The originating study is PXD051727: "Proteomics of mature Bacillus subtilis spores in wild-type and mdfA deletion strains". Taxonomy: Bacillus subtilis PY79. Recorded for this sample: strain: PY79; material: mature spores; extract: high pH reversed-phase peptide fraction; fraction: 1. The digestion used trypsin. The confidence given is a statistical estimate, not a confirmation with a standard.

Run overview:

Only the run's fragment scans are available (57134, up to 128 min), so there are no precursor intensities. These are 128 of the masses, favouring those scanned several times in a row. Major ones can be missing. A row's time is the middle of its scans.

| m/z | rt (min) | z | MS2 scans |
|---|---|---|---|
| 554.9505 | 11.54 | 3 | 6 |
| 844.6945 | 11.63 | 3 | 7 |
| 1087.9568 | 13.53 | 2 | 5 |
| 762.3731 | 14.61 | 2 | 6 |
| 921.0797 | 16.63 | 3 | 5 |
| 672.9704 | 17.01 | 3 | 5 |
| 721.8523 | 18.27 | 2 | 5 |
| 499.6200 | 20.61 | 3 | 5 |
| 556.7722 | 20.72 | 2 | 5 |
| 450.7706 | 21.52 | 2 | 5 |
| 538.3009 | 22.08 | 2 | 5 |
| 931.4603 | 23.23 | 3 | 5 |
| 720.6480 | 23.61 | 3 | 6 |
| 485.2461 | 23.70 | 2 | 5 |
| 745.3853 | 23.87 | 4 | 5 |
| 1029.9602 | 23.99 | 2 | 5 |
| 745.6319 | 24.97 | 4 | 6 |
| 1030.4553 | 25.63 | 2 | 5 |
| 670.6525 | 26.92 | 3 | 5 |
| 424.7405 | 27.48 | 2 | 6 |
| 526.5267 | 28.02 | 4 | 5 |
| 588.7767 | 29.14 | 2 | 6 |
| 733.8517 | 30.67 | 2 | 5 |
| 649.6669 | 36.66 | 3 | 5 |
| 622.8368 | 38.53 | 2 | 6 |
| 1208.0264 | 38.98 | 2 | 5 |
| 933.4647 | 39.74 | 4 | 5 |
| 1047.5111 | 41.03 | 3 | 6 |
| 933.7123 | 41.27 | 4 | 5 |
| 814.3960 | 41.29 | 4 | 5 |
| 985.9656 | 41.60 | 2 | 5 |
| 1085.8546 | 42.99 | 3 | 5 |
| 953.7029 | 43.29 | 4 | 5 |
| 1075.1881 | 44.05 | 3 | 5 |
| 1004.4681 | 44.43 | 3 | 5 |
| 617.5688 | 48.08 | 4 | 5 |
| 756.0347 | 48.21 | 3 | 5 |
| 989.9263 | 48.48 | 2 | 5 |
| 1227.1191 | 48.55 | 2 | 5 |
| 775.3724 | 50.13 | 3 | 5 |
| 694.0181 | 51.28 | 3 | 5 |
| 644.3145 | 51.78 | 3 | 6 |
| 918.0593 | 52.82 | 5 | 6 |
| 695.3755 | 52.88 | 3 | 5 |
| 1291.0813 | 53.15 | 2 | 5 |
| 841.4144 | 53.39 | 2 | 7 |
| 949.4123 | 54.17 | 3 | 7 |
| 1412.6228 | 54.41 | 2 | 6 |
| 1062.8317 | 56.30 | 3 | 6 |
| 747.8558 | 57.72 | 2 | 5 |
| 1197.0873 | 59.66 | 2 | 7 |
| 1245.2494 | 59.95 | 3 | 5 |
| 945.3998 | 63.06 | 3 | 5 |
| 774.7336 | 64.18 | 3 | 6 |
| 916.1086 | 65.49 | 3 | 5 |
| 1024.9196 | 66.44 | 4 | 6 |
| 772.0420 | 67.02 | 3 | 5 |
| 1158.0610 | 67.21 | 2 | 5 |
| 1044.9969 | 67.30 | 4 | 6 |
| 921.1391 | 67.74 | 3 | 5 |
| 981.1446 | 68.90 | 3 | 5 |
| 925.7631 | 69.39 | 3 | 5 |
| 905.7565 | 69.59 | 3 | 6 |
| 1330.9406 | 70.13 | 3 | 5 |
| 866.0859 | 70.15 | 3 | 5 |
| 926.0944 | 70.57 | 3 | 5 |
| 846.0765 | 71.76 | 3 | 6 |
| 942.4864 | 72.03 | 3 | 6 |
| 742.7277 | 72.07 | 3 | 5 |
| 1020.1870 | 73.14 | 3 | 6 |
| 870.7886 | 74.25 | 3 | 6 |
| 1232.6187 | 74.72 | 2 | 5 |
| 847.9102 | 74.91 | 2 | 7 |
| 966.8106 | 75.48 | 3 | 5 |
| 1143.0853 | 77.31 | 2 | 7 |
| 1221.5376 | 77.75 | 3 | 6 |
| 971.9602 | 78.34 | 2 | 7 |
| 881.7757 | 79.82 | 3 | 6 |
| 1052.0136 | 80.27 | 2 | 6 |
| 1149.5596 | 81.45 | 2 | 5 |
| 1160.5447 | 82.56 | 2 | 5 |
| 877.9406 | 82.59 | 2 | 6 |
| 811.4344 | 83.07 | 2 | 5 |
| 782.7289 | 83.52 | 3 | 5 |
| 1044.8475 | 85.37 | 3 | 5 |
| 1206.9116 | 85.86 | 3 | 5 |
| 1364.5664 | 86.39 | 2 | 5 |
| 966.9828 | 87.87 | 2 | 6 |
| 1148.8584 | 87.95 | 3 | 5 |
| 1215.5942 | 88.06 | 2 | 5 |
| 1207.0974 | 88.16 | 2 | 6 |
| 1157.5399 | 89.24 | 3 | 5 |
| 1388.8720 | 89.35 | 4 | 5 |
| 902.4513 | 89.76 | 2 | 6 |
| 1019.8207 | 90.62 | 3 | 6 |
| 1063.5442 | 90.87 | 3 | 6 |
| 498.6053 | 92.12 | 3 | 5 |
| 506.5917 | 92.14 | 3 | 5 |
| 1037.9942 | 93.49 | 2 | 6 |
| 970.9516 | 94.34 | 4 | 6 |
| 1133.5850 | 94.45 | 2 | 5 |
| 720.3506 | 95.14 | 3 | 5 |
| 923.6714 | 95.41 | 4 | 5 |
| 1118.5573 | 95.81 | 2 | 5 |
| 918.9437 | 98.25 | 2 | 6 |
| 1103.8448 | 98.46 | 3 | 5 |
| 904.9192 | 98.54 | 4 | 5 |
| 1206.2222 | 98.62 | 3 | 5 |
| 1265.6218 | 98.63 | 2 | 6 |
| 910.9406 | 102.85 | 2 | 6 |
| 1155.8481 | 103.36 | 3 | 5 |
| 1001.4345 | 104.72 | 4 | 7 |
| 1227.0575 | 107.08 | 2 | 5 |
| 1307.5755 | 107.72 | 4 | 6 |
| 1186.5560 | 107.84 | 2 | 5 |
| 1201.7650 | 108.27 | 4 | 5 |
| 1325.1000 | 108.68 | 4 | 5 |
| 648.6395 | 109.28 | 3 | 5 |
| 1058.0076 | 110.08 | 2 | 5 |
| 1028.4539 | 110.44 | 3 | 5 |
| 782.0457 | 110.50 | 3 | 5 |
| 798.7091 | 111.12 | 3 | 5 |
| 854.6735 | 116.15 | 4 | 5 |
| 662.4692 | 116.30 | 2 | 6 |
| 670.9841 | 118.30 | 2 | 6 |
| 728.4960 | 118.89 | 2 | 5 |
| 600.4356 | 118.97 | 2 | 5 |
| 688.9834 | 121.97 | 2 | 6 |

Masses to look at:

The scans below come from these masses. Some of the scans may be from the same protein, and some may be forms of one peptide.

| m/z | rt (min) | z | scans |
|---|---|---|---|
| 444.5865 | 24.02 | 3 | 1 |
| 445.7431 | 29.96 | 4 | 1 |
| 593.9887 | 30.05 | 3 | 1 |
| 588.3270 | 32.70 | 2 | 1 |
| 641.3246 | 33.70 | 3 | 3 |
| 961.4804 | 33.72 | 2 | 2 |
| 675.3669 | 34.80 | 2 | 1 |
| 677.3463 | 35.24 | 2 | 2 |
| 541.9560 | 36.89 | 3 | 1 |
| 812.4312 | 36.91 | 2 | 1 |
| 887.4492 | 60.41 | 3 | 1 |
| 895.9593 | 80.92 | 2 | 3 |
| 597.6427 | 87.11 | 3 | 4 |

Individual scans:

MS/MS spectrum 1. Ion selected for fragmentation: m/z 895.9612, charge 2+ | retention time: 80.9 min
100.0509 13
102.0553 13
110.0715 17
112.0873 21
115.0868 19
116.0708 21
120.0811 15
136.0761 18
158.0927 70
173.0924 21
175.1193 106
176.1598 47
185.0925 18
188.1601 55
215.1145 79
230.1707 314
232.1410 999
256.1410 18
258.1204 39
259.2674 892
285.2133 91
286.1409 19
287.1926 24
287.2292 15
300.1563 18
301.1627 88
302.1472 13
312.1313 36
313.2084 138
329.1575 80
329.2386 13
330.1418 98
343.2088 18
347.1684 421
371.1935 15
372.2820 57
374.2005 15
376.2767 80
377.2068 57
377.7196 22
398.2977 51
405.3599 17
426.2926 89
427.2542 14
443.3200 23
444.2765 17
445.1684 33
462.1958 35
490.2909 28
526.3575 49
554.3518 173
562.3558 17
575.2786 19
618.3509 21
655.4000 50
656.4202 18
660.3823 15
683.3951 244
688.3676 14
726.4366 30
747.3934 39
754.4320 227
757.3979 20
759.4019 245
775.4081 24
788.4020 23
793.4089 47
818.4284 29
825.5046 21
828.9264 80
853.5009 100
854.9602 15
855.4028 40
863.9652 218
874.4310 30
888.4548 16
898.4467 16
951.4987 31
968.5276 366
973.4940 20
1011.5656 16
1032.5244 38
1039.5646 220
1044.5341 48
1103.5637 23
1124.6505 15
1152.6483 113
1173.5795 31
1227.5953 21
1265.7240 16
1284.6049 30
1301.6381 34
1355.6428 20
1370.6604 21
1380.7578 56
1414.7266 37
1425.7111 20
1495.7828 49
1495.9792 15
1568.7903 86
Peak assignments:
175.12  y1 +R
232.14  y2 +G
347.17  y3 +N[Deamidated]
462.20  y4 +D
575.28  y5 +I
688.37  y6 +L
759.40  y7 +A
874.43  y8 +D
973.49  y9 +V
1044.53  y10 +A
1173.58  y11 +E
1301.64  y12 +Q
1414.73  y13 +L
377.21  b1 +[TMT6plex]-M[Oxidation]
490.29  b2 +L
618.35  b3 +Q
747.39  b4 +E
818.43  b5 +A
1032.52  b7 +VD
1103.56  b8 +A
158.09  y1-NH3
215.11  y2-NH3
329.16  y3-H2O
330.14  y3-NH3
445.17  y4-NH3
1284.60  y12-NH3
426.29  b2-CH4SO
554.35  b3-CH4SO
683.40  b4-CH4SO
754.43  b5-CH4SO
853.50  b6-CH4SO
968.53  b7-CH4SO
1039.56  b8-CH4SO
1152.65  b9-CH4SO
1380.76  b11-CH4SO
1495.78  b12-CH4SO
863.97  precursor-CH4SO^2+
286.14  internal-AVD
300.16  internal-EAV
371.19  internal-LQE
102.06  imm(E)
112.09  imm(R-NH3)
230.17  intact tag
Candidates:
- [TMT6plex]-M[Oxidation]LQEAVDALIDN[Deamidated]GR 99%
Source protein: DNA-directed RNA polymerase subunit beta' (rpoC, P37871)

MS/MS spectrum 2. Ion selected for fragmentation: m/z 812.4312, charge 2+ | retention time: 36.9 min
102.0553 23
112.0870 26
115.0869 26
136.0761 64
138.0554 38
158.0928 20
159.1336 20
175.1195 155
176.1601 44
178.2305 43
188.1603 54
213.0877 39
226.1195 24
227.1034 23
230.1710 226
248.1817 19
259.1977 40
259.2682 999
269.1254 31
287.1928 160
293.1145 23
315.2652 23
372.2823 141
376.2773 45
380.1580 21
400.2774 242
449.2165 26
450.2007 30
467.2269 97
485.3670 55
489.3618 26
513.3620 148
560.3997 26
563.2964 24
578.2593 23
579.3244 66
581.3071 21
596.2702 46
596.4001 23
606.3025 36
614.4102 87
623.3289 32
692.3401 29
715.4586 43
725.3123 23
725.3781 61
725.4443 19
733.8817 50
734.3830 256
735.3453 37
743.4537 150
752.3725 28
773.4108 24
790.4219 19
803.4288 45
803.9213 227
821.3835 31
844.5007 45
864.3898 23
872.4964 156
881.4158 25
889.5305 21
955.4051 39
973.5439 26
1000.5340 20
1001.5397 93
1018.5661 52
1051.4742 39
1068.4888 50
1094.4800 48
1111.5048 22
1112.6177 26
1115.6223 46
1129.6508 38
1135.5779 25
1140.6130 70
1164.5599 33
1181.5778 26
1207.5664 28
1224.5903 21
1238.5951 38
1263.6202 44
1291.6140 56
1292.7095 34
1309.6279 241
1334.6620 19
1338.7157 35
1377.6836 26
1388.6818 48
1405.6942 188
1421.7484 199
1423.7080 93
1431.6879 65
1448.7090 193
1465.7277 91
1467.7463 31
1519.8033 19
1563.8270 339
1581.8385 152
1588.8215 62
Peak assignments:
175.12  y1 +R
467.23  y3 +YE
623.33  y4 +R
752.37  y5 +E
881.42  y6 +E
1111.50  y8 +TE
1224.59  y9 +I
287.19  b1 +[TMT6plex]-G
400.28  b2 +L
513.36  b3 +I
614.41  b4 +T
743.45  b5 +E
872.50  b6 +E
1001.54  b7 +E
579.32  b8^2+ +R
725.38  b10^2+ +YE
158.09  y1-NH3
449.22  y3-H2O
450.20  y3-NH3
606.30  y4-NH3
735.35  y5-NH3
864.39  y6-NH3
1094.48  y8-NH3
1207.57  y9-NH3
596.40  b4-H2O
725.44  b5-H2O
1140.61  b8-NH3
259.20  a1
372.28  a2
485.37  a3
715.46  a5
844.50  a6
973.54  a7
803.43  precursor-H2O^2+
803.92  precursor-NH3^2+
578.26  internal-EERY
102.06  imm(E)
112.09  imm(R-NH3)
136.08  imm(Y)
230.17  intact tag
Candidates:
- [TMT6plex]-GLITEEERYER 99%
Source protein: DNA-directed RNA polymerase subunit beta' (rpoC, P37871)

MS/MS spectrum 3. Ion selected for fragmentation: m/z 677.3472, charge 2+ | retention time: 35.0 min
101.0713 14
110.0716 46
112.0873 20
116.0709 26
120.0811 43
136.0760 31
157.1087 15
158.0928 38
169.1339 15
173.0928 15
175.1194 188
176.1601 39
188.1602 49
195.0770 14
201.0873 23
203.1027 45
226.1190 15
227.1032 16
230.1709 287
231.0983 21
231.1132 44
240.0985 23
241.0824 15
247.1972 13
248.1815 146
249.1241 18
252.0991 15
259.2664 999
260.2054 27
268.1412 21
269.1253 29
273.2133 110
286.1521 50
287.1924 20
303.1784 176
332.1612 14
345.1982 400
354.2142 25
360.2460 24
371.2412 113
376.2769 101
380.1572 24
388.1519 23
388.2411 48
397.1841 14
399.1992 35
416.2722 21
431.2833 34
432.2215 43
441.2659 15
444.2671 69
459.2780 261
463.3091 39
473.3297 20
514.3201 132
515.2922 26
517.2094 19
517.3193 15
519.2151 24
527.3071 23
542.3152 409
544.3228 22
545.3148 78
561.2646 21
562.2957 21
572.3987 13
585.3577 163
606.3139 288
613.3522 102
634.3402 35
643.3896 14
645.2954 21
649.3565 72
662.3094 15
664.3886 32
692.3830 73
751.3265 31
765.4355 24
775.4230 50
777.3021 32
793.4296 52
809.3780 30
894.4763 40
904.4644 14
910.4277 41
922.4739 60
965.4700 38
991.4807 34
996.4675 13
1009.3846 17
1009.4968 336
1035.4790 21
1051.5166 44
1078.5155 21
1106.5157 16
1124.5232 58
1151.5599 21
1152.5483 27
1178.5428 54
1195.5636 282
Peak assignments:
175.12  y1 +R
303.18  y2 +Q
432.22  y3 +E
561.26  y4 +E
662.31  y5 +T
809.38  y6 +F
910.43  y7 +T
1009.50  y8 +V
345.20  b1 +[TMT6plex]-N[Deamidated]
444.27  b2 +V
545.31  b3 +T
692.38  b4 +F
793.43  b5 +T
922.47  b6 +E
1051.52  b7 +E
157.11  y1-H2O
158.09  y1-NH3
286.15  y2-NH3
991.48  y8-H2O
527.31  b3-H2O
775.42  b5-H2O
904.46  b6-H2O
416.27  a2
517.32  a3
664.39  a4
765.44  a5
894.48  a6
101.07  imm(Q)
112.09  imm(R-NH3)
120.08  imm(F)
230.17  intact tag
Candidates:
- [TMT6plex]-N[Deamidated]VTFTEEQR 99%
Source protein: DNA-directed RNA polymerase subunit beta' (rpoC, P37871)

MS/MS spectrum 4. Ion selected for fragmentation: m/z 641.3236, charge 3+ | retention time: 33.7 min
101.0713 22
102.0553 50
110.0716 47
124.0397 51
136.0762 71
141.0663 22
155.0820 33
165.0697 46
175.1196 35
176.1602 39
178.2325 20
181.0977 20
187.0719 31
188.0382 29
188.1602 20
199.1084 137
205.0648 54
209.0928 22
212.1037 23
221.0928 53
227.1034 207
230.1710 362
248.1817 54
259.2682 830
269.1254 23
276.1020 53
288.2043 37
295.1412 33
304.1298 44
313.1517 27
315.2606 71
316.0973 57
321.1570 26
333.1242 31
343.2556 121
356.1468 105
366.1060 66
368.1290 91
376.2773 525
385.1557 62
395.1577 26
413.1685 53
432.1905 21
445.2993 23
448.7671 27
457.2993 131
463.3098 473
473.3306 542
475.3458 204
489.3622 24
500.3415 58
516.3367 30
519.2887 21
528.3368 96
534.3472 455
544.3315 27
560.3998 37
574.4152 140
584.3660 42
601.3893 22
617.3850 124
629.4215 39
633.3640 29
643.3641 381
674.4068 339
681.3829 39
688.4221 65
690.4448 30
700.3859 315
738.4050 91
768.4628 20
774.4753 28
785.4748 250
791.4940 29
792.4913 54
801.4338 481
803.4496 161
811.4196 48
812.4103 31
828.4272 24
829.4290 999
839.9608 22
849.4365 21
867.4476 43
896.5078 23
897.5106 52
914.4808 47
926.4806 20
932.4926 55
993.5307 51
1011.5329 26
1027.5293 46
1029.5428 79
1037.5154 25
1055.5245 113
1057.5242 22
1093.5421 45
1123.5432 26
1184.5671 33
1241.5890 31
Peak assignments:
376.28  y1 +K[TMT6plex]
463.31  y2 +S
534.35  y3 +A
681.38  y4 +M[Oxidation]
738.41  y5 +G
867.45  y6 +E
1093.54  y8 +PE
343.26  b1 +[TMT6plex]-I
457.30  b2 +N
528.34  b3 +A
643.36  b4 +D
700.39  b5 +G
829.43  b6 +E
926.48  b7 +P
1055.52  b8 +E
1184.57  b9 +E
1241.59  b10 +G
445.30  y2-H2O
516.34  y3-H2O
617.39  y4-CH4SO
674.41  y5-CH4SO
803.45  y6-CH4SO
849.44  y6-H2O
932.49  y7-CH4SO
1029.54  y8-CH4SO
811.42  b6-H2O
1037.52  b8-H2O
315.26  a1
500.34  a3
801.43  a6
1027.53  a8
187.07  internal-AD
199.11  internal-EP-CO
205.06  internal-GM[Oxidation]
209.09  internal-EP-H2O
227.10  internal-EP
276.10  internal-GM[Oxidation]A
356.15  internal-EPE
413.17  internal-GEPE
102.06  imm(E)
230.17  intact tag
Candidates:
- [TMT6plex]-INADGEPEEGM[Oxidation]ASK[TMT6plex] 99%
Source protein: Oligopeptide ABC transporter periplasmic oligopeptide-binding protein OppA (oppA, A0A165B611)

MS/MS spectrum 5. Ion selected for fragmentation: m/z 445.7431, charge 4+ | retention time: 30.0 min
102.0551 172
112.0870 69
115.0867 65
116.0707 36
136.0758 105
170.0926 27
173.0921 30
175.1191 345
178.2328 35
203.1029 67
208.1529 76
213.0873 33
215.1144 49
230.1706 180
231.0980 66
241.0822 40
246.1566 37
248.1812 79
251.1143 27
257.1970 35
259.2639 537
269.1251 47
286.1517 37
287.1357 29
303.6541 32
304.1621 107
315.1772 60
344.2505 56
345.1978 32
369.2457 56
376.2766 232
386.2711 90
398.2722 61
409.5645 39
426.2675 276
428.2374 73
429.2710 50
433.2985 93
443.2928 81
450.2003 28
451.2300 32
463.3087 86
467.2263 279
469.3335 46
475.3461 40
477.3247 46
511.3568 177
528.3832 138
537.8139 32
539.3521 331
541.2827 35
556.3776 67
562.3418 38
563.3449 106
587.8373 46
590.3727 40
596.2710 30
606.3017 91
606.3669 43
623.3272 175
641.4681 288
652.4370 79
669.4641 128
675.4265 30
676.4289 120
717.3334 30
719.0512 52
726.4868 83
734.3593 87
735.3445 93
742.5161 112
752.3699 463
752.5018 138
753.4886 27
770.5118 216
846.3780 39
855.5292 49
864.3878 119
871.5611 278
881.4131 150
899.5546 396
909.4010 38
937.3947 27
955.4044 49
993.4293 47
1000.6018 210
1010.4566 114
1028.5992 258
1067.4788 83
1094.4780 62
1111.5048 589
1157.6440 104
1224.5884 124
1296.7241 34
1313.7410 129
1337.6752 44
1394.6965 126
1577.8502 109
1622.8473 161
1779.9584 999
Relative to scan 2, the neutral mass is about 156.10 Da heavier. Shared peaks include scan 2's y1, y3, y4, y5, y6, y8 and y9. Moved by the same mass: that scan's b1 to 443.29 (b2 here), b2 to 556.38 (b3 here), b3 to 669.46 (b4 here), b4 to 770.51 (b5 here), b5 to 899.55 (b6 here).
Peak assignments:
175.12  y1 +R
304.16  y2 +E
467.23  y3 +Y
623.33  y4 +R
752.37  y5 +E
881.41  y6 +E
1010.46  y7 +E
1111.50  y8 +T
1224.59  y9 +I
1337.68  y10 +L
1394.70  y11 +G
386.27  b1 +[TMT6plex]-R
443.29  b2 +G
556.38  b3 +L
669.46  b4 +I
770.51  b5 +T
899.55  b6 +E
1028.60  b7 +E
1157.64  b8 +E
1313.74  b9 +R
286.15  y2-H2O
287.14  y2-NH3
450.20  y3-NH3
606.30  y4-NH3
303.65  y4-NH3^2+
734.36  y5-H2O
735.34  y5-NH3
864.39  y6-NH3
993.43  y7-NH3
1094.48  y8-NH3
426.27  b2-NH3
539.35  b3-NH3
652.44  b4-NH3
752.50  b5-H2O
753.49  b5-NH3
1296.72  b9-NH3
528.38  a3
641.47  a4
742.52  a5
871.56  a6
1000.60  a7
1779.96  precursor
203.10  internal-TE-CO
213.09  internal-TE-H2O
231.10  internal-TE
102.06  imm(E)
112.09  imm(R-NH3)
136.08  imm(Y)
230.17  intact tag
Candidates:
- [TMT6plex]-RGLITEEERYER 99%
Source protein: DNA-directed RNA polymerase subunit beta' (rpoC, P37871)

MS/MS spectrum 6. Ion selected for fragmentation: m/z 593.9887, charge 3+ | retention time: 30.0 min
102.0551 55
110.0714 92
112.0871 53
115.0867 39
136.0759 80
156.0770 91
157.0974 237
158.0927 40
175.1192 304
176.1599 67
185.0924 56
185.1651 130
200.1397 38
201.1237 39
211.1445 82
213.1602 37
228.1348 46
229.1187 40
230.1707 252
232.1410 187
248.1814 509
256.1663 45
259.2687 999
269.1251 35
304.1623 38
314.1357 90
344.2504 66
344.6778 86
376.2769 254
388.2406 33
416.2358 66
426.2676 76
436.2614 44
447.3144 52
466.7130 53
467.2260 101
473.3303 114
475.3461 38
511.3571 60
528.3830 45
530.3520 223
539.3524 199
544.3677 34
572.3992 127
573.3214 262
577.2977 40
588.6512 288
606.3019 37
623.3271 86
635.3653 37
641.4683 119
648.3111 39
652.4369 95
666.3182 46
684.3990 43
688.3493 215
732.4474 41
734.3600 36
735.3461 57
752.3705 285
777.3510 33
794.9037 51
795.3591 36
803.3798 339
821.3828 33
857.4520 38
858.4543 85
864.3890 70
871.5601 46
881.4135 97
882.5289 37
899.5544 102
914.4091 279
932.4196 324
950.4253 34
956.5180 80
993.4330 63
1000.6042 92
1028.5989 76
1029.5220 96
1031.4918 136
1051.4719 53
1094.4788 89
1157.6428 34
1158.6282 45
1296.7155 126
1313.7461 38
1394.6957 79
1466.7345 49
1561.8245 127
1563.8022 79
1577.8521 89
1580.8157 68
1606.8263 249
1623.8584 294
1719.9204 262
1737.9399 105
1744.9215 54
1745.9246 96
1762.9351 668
Same neutral mass as scan 5, in a different charge state and at about the same time. The peaks in common include scan 5's b9, y1, y2, y3, y4, y5, y6 and y11.
Peak assignments:
175.12  y1 +R
304.16  y2 +E
467.23  y3 +Y
623.33  y4 +R
752.37  y5 +E
881.41  y6 +E
1394.70  y11
899.55  b6
1028.60  b7 +E
1157.64  b8 +E
1313.75  b9 +R
158.09  y1-NH3
606.30  y4-NH3
734.36  y5-H2O
735.35  y5-NH3
864.39  y6-NH3
993.43  y7-NH3
1094.48  y8-NH3
426.27  b2-NH3
539.35  b3-NH3
652.44  b4-NH3
882.53  b6-NH3
1296.72  b9-NH3
528.38  a3
871.56  a6
1000.60  a7
102.06  imm(E)
112.09  imm(R-NH3)
136.08  imm(Y)
230.17  intact tag
Candidates:
- [TMT6plex]-RGLITEEERYER 99%
Source protein: DNA-directed RNA polymerase subunit beta' (rpoC, P37871)

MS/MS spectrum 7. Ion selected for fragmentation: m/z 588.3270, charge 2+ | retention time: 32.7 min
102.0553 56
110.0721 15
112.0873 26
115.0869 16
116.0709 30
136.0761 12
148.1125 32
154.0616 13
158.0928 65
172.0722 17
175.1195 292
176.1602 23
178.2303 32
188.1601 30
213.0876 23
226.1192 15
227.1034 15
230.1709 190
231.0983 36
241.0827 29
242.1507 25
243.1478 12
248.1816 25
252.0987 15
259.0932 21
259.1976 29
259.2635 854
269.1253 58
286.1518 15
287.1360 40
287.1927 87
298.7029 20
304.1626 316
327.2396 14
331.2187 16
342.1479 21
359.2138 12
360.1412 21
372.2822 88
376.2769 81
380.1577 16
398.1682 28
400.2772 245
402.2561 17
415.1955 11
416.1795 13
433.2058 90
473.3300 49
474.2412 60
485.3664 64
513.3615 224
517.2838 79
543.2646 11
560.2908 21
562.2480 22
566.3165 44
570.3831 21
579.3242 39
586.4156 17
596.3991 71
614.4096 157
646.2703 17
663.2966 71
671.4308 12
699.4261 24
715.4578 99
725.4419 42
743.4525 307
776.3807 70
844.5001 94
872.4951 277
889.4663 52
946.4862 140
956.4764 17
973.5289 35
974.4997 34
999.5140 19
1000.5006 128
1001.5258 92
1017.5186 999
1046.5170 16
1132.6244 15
Compared with scan 2, this peptide measures about 448.21 Da lighter. The peaks in common include that scan's b1, b2, b3, b4, b5, b6 and y1. Shifted by that mass: scan 2's y5 to 304.16 (y2 here), y6 to 433.21 (y3 here), y8 to 663.30 (y5 here), y9 to 776.38 (y6 here).
Peak assignments:
175.12  y1 +R
304.16  y2 +E
433.21  y3 +E
562.25  y4 +E
663.30  y5 +T
776.38  y6 +I
889.47  y7 +L
287.19  b1 +[TMT6plex]-G
400.28  b2 +L
513.36  b3 +I
614.41  b4 +T
743.45  b5 +E
872.50  b6 +E
158.09  y1-NH3
286.15  y2-H2O
287.14  y2-NH3
415.20  y3-H2O
416.18  y3-NH3
646.27  y5-NH3
596.40  b4-H2O
725.44  b5-H2O
259.20  a1
372.28  a2
485.37  a3
586.42  a4
715.46  a5
844.50  a6
579.32  precursor-H2O^2+
213.09  internal-TE-H2O
231.10  internal-TE
241.08  internal-EE-H2O
259.09  internal-EE
360.14  internal-TEE
102.06  imm(E)
112.09  imm(R-NH3)
230.17  intact tag
Candidates:
- [TMT6plex]-GLITEEER 99%
Source protein: DNA-directed RNA polymerase subunit beta' (rpoC, P37871)

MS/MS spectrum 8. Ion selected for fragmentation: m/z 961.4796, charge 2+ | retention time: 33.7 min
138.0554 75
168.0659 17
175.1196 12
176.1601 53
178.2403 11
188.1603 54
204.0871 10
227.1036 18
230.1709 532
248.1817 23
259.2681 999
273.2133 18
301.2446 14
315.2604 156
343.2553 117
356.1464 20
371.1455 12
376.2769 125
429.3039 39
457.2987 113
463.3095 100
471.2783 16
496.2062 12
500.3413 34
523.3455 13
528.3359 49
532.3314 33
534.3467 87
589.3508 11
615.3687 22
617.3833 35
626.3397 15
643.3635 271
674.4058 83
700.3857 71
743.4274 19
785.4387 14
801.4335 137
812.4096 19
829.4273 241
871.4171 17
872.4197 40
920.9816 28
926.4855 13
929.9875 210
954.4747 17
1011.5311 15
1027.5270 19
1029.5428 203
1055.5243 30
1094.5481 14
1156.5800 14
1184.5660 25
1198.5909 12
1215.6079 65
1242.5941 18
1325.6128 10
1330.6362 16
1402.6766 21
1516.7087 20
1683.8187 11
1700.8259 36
The same neutral mass as scan 4, at another charge and at about the same time. The peaks in common include scan 4's b5, b6, b7, b8, b9, y1, y2 and y3.
Peak assignments:
376.28  y1 +K[TMT6plex]
463.31  y2 +S
534.35  y3 +A
343.26  b1 +[TMT6plex]-I
457.30  b2 +N
528.34  b3 +A
643.36  b4 +D
700.39  b5 +G
829.43  b6 +E
926.49  b7 +P
1055.52  b8 +E
1184.57  b9 +E
617.38  y4-CH4SO
674.41  y5-CH4SO
1029.54  y8-CH4SO
1215.61  y10-CH4SO
1330.64  y11-CH4SO
626.34  b4-NH3
315.26  a1
429.30  a2
500.34  a3
615.37  a4
801.43  a6
1027.53  a8
1156.58  a9
356.15  internal-EPE
230.17  intact tag
Candidates:
- [TMT6plex]-INADGEPEEGM[Oxidation]ASK[TMT6plex] 99%
Source protein: Oligopeptide ABC transporter periplasmic oligopeptide-binding protein OppA (oppA, A0A165B611)

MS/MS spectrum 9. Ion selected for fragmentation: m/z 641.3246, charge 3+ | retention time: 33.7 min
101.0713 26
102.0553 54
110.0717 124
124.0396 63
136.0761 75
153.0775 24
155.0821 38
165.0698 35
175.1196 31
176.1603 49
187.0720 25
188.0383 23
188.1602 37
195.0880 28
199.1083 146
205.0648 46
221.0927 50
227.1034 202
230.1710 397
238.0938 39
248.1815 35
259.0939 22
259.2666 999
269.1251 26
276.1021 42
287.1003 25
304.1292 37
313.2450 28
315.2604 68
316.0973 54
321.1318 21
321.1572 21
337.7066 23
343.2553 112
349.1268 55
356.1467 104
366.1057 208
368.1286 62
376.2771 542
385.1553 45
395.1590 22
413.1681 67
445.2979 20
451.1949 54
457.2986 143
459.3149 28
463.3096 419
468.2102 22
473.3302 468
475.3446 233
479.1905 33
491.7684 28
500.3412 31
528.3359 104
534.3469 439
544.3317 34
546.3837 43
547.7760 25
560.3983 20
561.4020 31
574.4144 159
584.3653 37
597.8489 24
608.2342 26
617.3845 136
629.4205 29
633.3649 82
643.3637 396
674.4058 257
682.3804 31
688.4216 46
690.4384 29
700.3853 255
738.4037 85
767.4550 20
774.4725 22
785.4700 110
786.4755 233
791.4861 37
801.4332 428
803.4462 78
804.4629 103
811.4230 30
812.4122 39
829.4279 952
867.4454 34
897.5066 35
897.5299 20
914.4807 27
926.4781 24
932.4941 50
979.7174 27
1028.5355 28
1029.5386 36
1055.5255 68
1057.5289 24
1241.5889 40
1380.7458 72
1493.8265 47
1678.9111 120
The same precursor as scan 4 and at about the same time. Shared peaks include scan 4's b7, b8, b10, y1, y2, y3, y5 and y6.
Peak assignments:
376.28  y1 +K[TMT6plex]
463.31  y2 +S
534.35  y3 +A
738.40  y5 +GM[Oxidation]
867.45  y6 +E
343.26  b1 +[TMT6plex]-I
457.30  b2 +N
528.34  b3 +A
643.36  b4 +D
700.39  b5 +G
829.43  b6 +E
926.48  b7 +P
1055.53  b8 +E
1241.59  b10 +EG
445.30  y2-H2O
617.38  y4-CH4SO
674.41  y5-CH4SO
803.45  y6-CH4SO
932.49  y7-CH4SO
1029.54  y8-CH4SO
682.38  b5-H2O
811.42  b6-H2O
315.26  a1
500.34  a3
801.43  a6
276.10  internal-GM[Oxidation]A
356.15  internal-EPE
413.17  internal-GEPE
102.06  imm(E)
230.17  intact tag
Candidates:
- [TMT6plex]-INADGEPEEGM[Oxidation]ASK[TMT6plex] 99%
Source protein: Oligopeptide ABC transporter periplasmic oligopeptide-binding protein OppA (oppA, A0A165B611)

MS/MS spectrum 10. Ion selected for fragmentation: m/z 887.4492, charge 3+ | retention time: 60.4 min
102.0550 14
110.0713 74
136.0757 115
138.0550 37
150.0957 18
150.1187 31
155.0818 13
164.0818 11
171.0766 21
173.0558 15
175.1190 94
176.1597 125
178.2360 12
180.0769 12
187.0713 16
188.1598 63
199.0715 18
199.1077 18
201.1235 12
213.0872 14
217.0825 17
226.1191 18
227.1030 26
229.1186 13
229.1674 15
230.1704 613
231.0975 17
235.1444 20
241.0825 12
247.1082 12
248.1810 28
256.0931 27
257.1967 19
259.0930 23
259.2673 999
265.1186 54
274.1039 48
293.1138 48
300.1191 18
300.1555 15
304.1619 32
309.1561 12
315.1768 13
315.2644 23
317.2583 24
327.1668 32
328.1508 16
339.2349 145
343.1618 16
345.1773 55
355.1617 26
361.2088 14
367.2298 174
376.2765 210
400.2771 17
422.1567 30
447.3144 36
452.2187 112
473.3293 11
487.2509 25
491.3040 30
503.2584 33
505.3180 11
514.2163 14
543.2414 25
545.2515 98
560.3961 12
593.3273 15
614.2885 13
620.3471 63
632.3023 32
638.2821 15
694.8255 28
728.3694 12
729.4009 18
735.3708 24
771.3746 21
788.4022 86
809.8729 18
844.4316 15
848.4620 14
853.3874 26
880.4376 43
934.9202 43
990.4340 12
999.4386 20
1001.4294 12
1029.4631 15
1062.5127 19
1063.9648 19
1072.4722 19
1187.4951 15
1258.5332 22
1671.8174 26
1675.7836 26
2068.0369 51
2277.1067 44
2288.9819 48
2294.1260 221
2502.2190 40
Peak assignments:
376.28  y1 +K[TMT6plex]
491.30  y2 +D
620.35  y3 +E
735.37  y4 +D
848.46  y5 +I
2068.04  y16
2294.13  y18 +PE
367.23  b1 +[TMT6plex]-H
593.33  b3 +PE
880.44  b6 +TGE
2277.11  y18-NH3
339.23  a1
328.15  internal-PET
343.16  internal-VNE
514.22  internal-PETGE
102.06  imm(E)
110.07  imm(H)
230.17  intact tag
Candidates:
- [TMT6plex]-HPETGEVLVNENELIDEDK[TMT6plex] plus a sodium ion in place of a proton (+21.982 Da), site not determined 40%
Source protein: DNA-directed RNA polymerase subunit beta' (rpoC, P37871), if the peptide is right

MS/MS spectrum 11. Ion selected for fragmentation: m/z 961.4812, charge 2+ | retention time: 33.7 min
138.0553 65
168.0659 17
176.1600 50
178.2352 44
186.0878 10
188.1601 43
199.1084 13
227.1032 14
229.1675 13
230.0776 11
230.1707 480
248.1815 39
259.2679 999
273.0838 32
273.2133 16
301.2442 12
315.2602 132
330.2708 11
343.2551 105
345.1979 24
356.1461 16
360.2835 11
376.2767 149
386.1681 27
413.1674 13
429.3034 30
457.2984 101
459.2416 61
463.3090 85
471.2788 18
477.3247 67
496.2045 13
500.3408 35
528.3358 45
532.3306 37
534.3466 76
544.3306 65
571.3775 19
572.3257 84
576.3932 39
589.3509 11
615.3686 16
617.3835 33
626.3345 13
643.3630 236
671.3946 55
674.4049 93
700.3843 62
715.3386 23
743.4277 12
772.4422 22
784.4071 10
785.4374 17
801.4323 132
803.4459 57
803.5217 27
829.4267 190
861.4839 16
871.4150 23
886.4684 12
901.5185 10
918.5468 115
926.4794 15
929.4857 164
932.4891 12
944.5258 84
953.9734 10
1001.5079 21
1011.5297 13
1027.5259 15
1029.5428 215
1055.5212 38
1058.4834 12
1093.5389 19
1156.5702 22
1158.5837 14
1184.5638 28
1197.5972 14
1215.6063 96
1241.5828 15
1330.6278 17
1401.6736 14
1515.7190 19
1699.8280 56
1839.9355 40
The same neutral mass as scan 4, in a different charge state and at about the same time. Recurring here: that scan's b7, b8, b9, b10, y1, y2, y3 and y8.
Peak assignments:
376.28  y1 +K[TMT6plex]
463.31  y2 +S
534.35  y3 +A
1093.54  y8
343.26  b1 +[TMT6plex]-I
457.30  b2 +N
528.34  b3 +A
643.36  b4 +D
700.38  b5 +G
829.43  b6 +E
926.48  b7 +P
1055.52  b8 +E
1184.56  b9 +E
1241.58  b10 +G
617.38  y4-CH4SO
674.40  y5-CH4SO
803.45  y6-CH4SO
932.49  y7-CH4SO
1029.54  y8-CH4SO
1158.58  y9-CH4SO
1215.61  y10-CH4SO
1330.63  y11-CH4SO
1401.67  y12-CH4SO
1515.72  y13-CH4SO
626.33  b4-NH3
315.26  a1
429.30  a2
500.34  a3
615.37  a4
801.43  a6
1027.53  a8
1156.57  a9
929.49  precursor-CH4SO^2+
356.15  internal-EPE
413.17  internal-GEPE
230.17  intact tag
Candidates:
- [TMT6plex]-INADGEPEEGM[Oxidation]ASK[TMT6plex] 99%
Source protein: Oligopeptide ABC transporter periplasmic oligopeptide-binding protein OppA (oppA, A0A165B611)

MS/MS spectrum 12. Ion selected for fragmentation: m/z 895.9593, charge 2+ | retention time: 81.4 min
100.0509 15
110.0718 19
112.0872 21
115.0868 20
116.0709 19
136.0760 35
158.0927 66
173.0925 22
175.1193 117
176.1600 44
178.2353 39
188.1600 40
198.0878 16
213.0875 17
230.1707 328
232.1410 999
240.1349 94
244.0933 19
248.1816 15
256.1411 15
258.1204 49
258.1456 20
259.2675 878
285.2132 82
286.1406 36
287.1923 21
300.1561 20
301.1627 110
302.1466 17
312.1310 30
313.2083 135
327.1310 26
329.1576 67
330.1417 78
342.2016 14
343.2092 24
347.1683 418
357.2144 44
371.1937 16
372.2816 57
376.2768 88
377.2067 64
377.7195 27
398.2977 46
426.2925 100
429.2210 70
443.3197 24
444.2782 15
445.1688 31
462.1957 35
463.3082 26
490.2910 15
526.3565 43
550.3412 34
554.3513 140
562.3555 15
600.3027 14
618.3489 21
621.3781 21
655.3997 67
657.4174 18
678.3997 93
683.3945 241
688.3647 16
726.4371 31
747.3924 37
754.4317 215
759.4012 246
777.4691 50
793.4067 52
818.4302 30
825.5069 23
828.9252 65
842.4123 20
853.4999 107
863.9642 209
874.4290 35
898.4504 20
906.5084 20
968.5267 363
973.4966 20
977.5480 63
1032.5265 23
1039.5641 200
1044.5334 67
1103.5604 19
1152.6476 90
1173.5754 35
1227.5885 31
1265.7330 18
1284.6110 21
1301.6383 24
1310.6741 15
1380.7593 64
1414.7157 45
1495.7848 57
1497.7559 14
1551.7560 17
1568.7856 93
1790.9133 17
The same precursor as scan 1. Shared peaks include that scan's y6, y7, y8, y9, y10, y11, y12 and y13.
Peak assignments:
175.12  y1 +R
232.14  y2 +G
347.17  y3 +N[Deamidated]
462.20  y4 +D
688.36  y6 +LI
759.40  y7 +A
874.43  y8 +D
973.50  y9 +V
1044.53  y10 +A
1173.58  y11 +E
1301.64  y12 +Q
1414.72  y13 +L
377.21  b1 +[TMT6plex]-M[Oxidation]
490.29  b2 +L
618.35  b3 +Q
747.39  b4 +E
818.43  b5 +A
1032.53  b7 +VD
1103.56  b8 +A
158.09  y1-NH3
329.16  y3-H2O
330.14  y3-NH3
445.17  y4-NH3
1284.61  y12-NH3
426.29  b2-CH4SO
554.35  b3-CH4SO
683.39  b4-CH4SO
754.43  b5-CH4SO
853.50  b6-CH4SO
968.53  b7-CH4SO
1039.56  b8-CH4SO
1152.65  b9-CH4SO
1265.73  b10-CH4SO
1380.76  b11-CH4SO
1495.78  b12-CH4SO
863.96  precursor-CH4SO^2+
1790.91  precursor
286.14  internal-AVD
300.16  internal-EAV
342.20  internal-LID
371.19  internal-LQE
112.09  imm(R-NH3)
230.17  intact tag
Candidates:
- [TMT6plex]-M[Oxidation]LQEAVDALIDN[Deamidated]GR 99%
Source protein: DNA-directed RNA polymerase subunit beta' (rpoC, P37871)

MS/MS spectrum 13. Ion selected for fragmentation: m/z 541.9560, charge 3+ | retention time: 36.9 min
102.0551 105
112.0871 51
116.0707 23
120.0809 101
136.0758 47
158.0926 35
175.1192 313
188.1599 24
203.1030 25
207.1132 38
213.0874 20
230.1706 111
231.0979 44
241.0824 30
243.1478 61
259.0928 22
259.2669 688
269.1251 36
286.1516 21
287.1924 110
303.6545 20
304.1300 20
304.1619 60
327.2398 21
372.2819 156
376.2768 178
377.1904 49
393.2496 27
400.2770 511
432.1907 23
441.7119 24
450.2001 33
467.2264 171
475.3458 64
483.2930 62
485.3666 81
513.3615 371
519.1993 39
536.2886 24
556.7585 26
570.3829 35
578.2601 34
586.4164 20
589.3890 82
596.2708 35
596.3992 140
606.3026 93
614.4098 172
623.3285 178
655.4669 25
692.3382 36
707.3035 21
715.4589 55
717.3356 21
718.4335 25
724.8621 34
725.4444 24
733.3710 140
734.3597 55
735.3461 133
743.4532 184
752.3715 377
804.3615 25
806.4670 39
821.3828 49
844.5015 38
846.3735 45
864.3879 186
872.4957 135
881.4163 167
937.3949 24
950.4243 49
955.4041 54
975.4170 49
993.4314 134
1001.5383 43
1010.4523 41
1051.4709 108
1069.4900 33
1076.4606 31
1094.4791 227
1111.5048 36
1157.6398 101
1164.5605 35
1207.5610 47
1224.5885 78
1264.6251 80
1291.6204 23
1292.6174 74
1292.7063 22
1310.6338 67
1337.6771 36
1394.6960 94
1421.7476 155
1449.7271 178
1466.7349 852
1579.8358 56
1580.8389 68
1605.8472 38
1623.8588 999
Same neutral mass as scan 2, at another charge and at about the same time. Recurring here: that scan's b7, y1, y3, y4, y5, y6, y8 and y9.
Peak assignments:
175.12  y1 +R
304.16  y2 +E
467.23  y3 +Y
623.33  y4 +R
752.37  y5 +E
881.42  y6 +E
1010.45  y7 +E
1111.50  y8 +T
1224.59  y9 +I
1337.68  y10 +L
287.19  b1 +[TMT6plex]-G
400.28  b2 +L
513.36  b3 +I
614.41  b4 +T
743.45  b5 +E
872.50  b6 +E
1001.54  b7 +E
1157.64  b8 +R
158.09  y1-NH3
286.15  y2-H2O
450.20  y3-NH3
606.30  y4-NH3
303.65  y4-NH3^2+
734.36  y5-H2O
735.35  y5-NH3
864.39  y6-NH3
993.43  y7-NH3
1094.48  y8-NH3
1207.56  y9-NH3
596.40  b4-H2O
725.44  b5-H2O
372.28  a2
485.37  a3
586.42  a4
715.46  a5
844.50  a6
1623.86  precursor
203.10  internal-TE-CO
213.09  internal-TE-H2O
231.10  internal-TE
241.08  internal-EE-H2O
259.09  internal-EE
578.26  internal-EERY
102.06  imm(E)
112.09  imm(R-NH3)
136.08  imm(Y)
230.17  intact tag
Candidates:
- [TMT6plex]-GLITEEERYER 99%
Source protein: DNA-directed RNA polymerase subunit beta' (rpoC, P37871)

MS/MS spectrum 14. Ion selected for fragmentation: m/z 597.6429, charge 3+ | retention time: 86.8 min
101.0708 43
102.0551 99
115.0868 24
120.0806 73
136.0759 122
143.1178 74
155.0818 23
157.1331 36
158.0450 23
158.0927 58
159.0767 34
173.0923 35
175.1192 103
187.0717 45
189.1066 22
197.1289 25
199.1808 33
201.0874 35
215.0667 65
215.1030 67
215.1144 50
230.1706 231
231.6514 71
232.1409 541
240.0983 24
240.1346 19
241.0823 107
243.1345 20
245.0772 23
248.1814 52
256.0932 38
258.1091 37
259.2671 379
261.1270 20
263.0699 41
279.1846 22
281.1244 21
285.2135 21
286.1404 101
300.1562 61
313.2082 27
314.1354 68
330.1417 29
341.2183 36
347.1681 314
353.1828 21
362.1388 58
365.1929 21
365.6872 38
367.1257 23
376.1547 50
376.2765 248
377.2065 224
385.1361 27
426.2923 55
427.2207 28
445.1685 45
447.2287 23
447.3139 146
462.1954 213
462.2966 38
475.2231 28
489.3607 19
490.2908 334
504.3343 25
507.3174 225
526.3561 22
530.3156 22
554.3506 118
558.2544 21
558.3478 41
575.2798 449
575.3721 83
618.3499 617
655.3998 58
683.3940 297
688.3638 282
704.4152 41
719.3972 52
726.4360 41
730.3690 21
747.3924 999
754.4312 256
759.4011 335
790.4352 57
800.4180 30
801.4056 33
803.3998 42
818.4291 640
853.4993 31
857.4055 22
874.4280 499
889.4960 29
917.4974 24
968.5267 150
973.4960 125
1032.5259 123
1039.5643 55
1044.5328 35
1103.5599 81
The same neutral mass as scan 1, in a different charge state, but 6 min later. The peaks in common include scan 1's y3, y4, y5, y6, y7, y8, y9 and y10.
Peak assignments:
175.12  y1 +R
232.14  y2 +G
347.17  y3 +N[Deamidated]
462.20  y4 +D
575.28  y5 +I
688.36  y6 +L
759.40  y7 +A
874.43  y8 +D
973.50  y9 +V
1044.53  y10 +A
377.21  b1 +[TMT6plex]-M[Oxidation]
490.29  b2 +L
618.35  b3 +Q
747.39  b4 +E
818.43  b5 +A
917.50  b6 +V
1032.53  b7 +D
1103.56  b8 +A
158.09  y1-NH3
215.11  y2-NH3
330.14  y3-NH3
445.17  y4-NH3
558.25  y5-NH3
857.41  y8-NH3
426.29  b2-CH4SO
554.35  b3-CH4SO
683.39  b4-CH4SO
730.37  b4-NH3
754.43  b5-CH4SO
800.42  b5-H2O
801.41  b5-NH3
853.50  b6-CH4SO
968.53  b7-CH4SO
1039.56  b8-CH4SO
462.30  a2
719.40  a4
790.44  a5
159.08  internal-DA-CO
173.09  internal-EA-CO
187.07  internal-DA
201.09  internal-EA
215.10  internal-VD
240.10  internal-QE-H2O
258.11  internal-QE
286.14  internal-AVD
300.16  internal-EAV
101.07  imm(Q)
102.06  imm(E)
230.17  intact tag
Candidates:
- [TMT6plex]-M[Oxidation]LQEAVDALIDN[Deamidated]GR 99%
Source protein: DNA-directed RNA polymerase subunit beta' (rpoC, P37871)

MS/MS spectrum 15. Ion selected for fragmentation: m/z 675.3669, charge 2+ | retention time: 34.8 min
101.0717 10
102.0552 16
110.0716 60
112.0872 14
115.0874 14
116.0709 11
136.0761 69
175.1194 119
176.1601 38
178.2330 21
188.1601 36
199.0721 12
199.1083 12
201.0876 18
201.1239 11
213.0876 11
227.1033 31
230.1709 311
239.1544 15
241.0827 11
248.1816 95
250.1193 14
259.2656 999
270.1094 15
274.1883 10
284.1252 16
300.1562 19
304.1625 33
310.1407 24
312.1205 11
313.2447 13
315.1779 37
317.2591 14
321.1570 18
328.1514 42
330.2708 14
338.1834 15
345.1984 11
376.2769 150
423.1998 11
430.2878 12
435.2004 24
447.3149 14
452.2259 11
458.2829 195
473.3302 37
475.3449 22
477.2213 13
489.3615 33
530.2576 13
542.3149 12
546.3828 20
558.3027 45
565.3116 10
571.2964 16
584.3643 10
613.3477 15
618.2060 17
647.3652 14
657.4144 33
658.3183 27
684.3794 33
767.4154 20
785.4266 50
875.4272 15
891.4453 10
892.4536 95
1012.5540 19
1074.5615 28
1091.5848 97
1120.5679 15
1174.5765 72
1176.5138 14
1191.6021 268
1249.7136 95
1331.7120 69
Peak assignments:
175.12  y1 +R
338.18  y2 +Y
452.23  y3 +N
565.31  y4 +I
892.45  y7 +PET
458.28  b1 +[TMT6plex]-K[Succinyl]
684.38  b3 +PE
785.43  b4 +T
1012.55  b6 +IN
321.16  y2-NH3
435.20  y3-NH3
875.43  y7-NH3
767.42  b4-H2O
430.29  a1
102.06  imm(E)
112.09  imm(R-NH3)
136.08  imm(Y)
230.17  intact tag
Candidates:
- [TMT6plex]-K[Succinyl]PETINYR 90%
Source protein: DNA-directed RNA polymerase subunit beta' (rpoC, P37871)

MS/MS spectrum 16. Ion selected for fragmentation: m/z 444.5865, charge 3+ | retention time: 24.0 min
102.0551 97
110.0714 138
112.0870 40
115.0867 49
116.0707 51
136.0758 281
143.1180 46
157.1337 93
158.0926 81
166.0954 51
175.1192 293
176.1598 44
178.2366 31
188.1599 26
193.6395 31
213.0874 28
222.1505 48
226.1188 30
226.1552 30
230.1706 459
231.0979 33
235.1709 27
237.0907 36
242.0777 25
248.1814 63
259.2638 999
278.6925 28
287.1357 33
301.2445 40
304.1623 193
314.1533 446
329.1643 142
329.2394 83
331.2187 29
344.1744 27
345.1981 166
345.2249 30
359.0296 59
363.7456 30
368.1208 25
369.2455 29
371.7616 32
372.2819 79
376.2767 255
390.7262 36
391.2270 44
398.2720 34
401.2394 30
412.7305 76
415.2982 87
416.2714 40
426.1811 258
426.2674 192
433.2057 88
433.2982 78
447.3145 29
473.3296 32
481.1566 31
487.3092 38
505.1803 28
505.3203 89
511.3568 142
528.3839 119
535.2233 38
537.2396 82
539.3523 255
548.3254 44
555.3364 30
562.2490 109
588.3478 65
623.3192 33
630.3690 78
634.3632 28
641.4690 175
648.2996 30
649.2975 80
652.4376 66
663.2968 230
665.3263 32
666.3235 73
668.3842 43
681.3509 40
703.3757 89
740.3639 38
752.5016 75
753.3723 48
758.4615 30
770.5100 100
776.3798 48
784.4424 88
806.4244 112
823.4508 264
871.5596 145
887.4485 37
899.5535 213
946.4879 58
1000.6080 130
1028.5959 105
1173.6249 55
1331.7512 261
Against scan 7, the neutral mass is about 156.10 Da heavier. Shared peaks include scan 7's y1, y2, y3, y4, y5 and y6. Moved by the same mass: that scan's b4 to 770.51 (b5 here), b5 to 899.55 (b6 here), b6 to 1028.60 (b7 here).
Peak assignments:
175.12  y1 +R
304.16  y2 +E
433.21  y3 +E
562.25  y4 +E
663.30  y5 +T
776.38  y6 +I
946.49  y8 +GL
193.64  b1^2+ +[TMT6plex]-R
222.15  b2^2+ +G
278.69  b3^2+ +L
770.51  b5 +IT
899.55  b6 +E
1028.60  b7 +E
158.09  y1-NH3
287.14  y2-NH3
426.27  b2-NH3
539.35  b3-NH3
652.44  b4-NH3
752.50  b5-H2O
415.30  a2
528.38  a3
871.56  a6
1331.75  precursor
102.06  imm(E)
112.09  imm(R-NH3)
230.17  intact tag
Candidates:
- [TMT6plex]-RGLITEEER 99%
Source protein: DNA-directed RNA polymerase subunit beta' (rpoC, P37871)

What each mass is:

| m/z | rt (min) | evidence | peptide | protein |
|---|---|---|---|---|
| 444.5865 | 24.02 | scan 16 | [TMT6plex]-RGLITEEER | rpoC |
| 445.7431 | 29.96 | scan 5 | [TMT6plex]-RGLITEEERYER | rpoC |
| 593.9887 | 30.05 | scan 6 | [TMT6plex]-RGLITEEERYER | rpoC |
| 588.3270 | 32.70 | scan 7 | [TMT6plex]-GLITEEER | rpoC |
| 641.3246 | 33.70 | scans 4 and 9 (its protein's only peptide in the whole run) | [TMT6plex]-INADGEPEEGM[Oxidation]ASK[TMT6plex] | oppA (rests on one peptide) |
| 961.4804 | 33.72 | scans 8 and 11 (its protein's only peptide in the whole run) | [TMT6plex]-INADGEPEEGM[Oxidation]ASK[TMT6plex] | oppA (rests on one peptide) |
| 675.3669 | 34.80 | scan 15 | [TMT6plex]-K[Succinyl]PETINYR | rpoC |
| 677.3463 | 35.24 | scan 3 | [TMT6plex]-N[Deamidated]VTFTEEQR | rpoC |
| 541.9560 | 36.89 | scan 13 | [TMT6plex]-GLITEEERYER | rpoC |
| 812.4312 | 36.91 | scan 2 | [TMT6plex]-GLITEEERYER | rpoC |
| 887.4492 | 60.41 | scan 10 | [TMT6plex]-HPETGEVLVNENELIDEDK[TMT6plex] and a sodium ion in place of a proton (+21.982 Da), position not fixed by the fragments (only a guess) | rpoC, if the peptide is right |
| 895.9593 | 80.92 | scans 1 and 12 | [TMT6plex]-M[Oxidation]LQEAVDALIDN[Deamidated]GR | rpoC |
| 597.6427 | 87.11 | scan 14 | [TMT6plex]-M[Oxidation]LQEAVDALIDN[Deamidated]GR | rpoC |

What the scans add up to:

- Scans 1, 2, 3, 5, 6, 7, 12, 13, 14, 15 and 16: 7 peptides of DNA-directed RNA polymerase subunit beta' (rpoC, P37871). These scans cover residues 30-37, 287-300, 546-554 and 689-700 of its 1199 residues. Scan 10 may belong here too.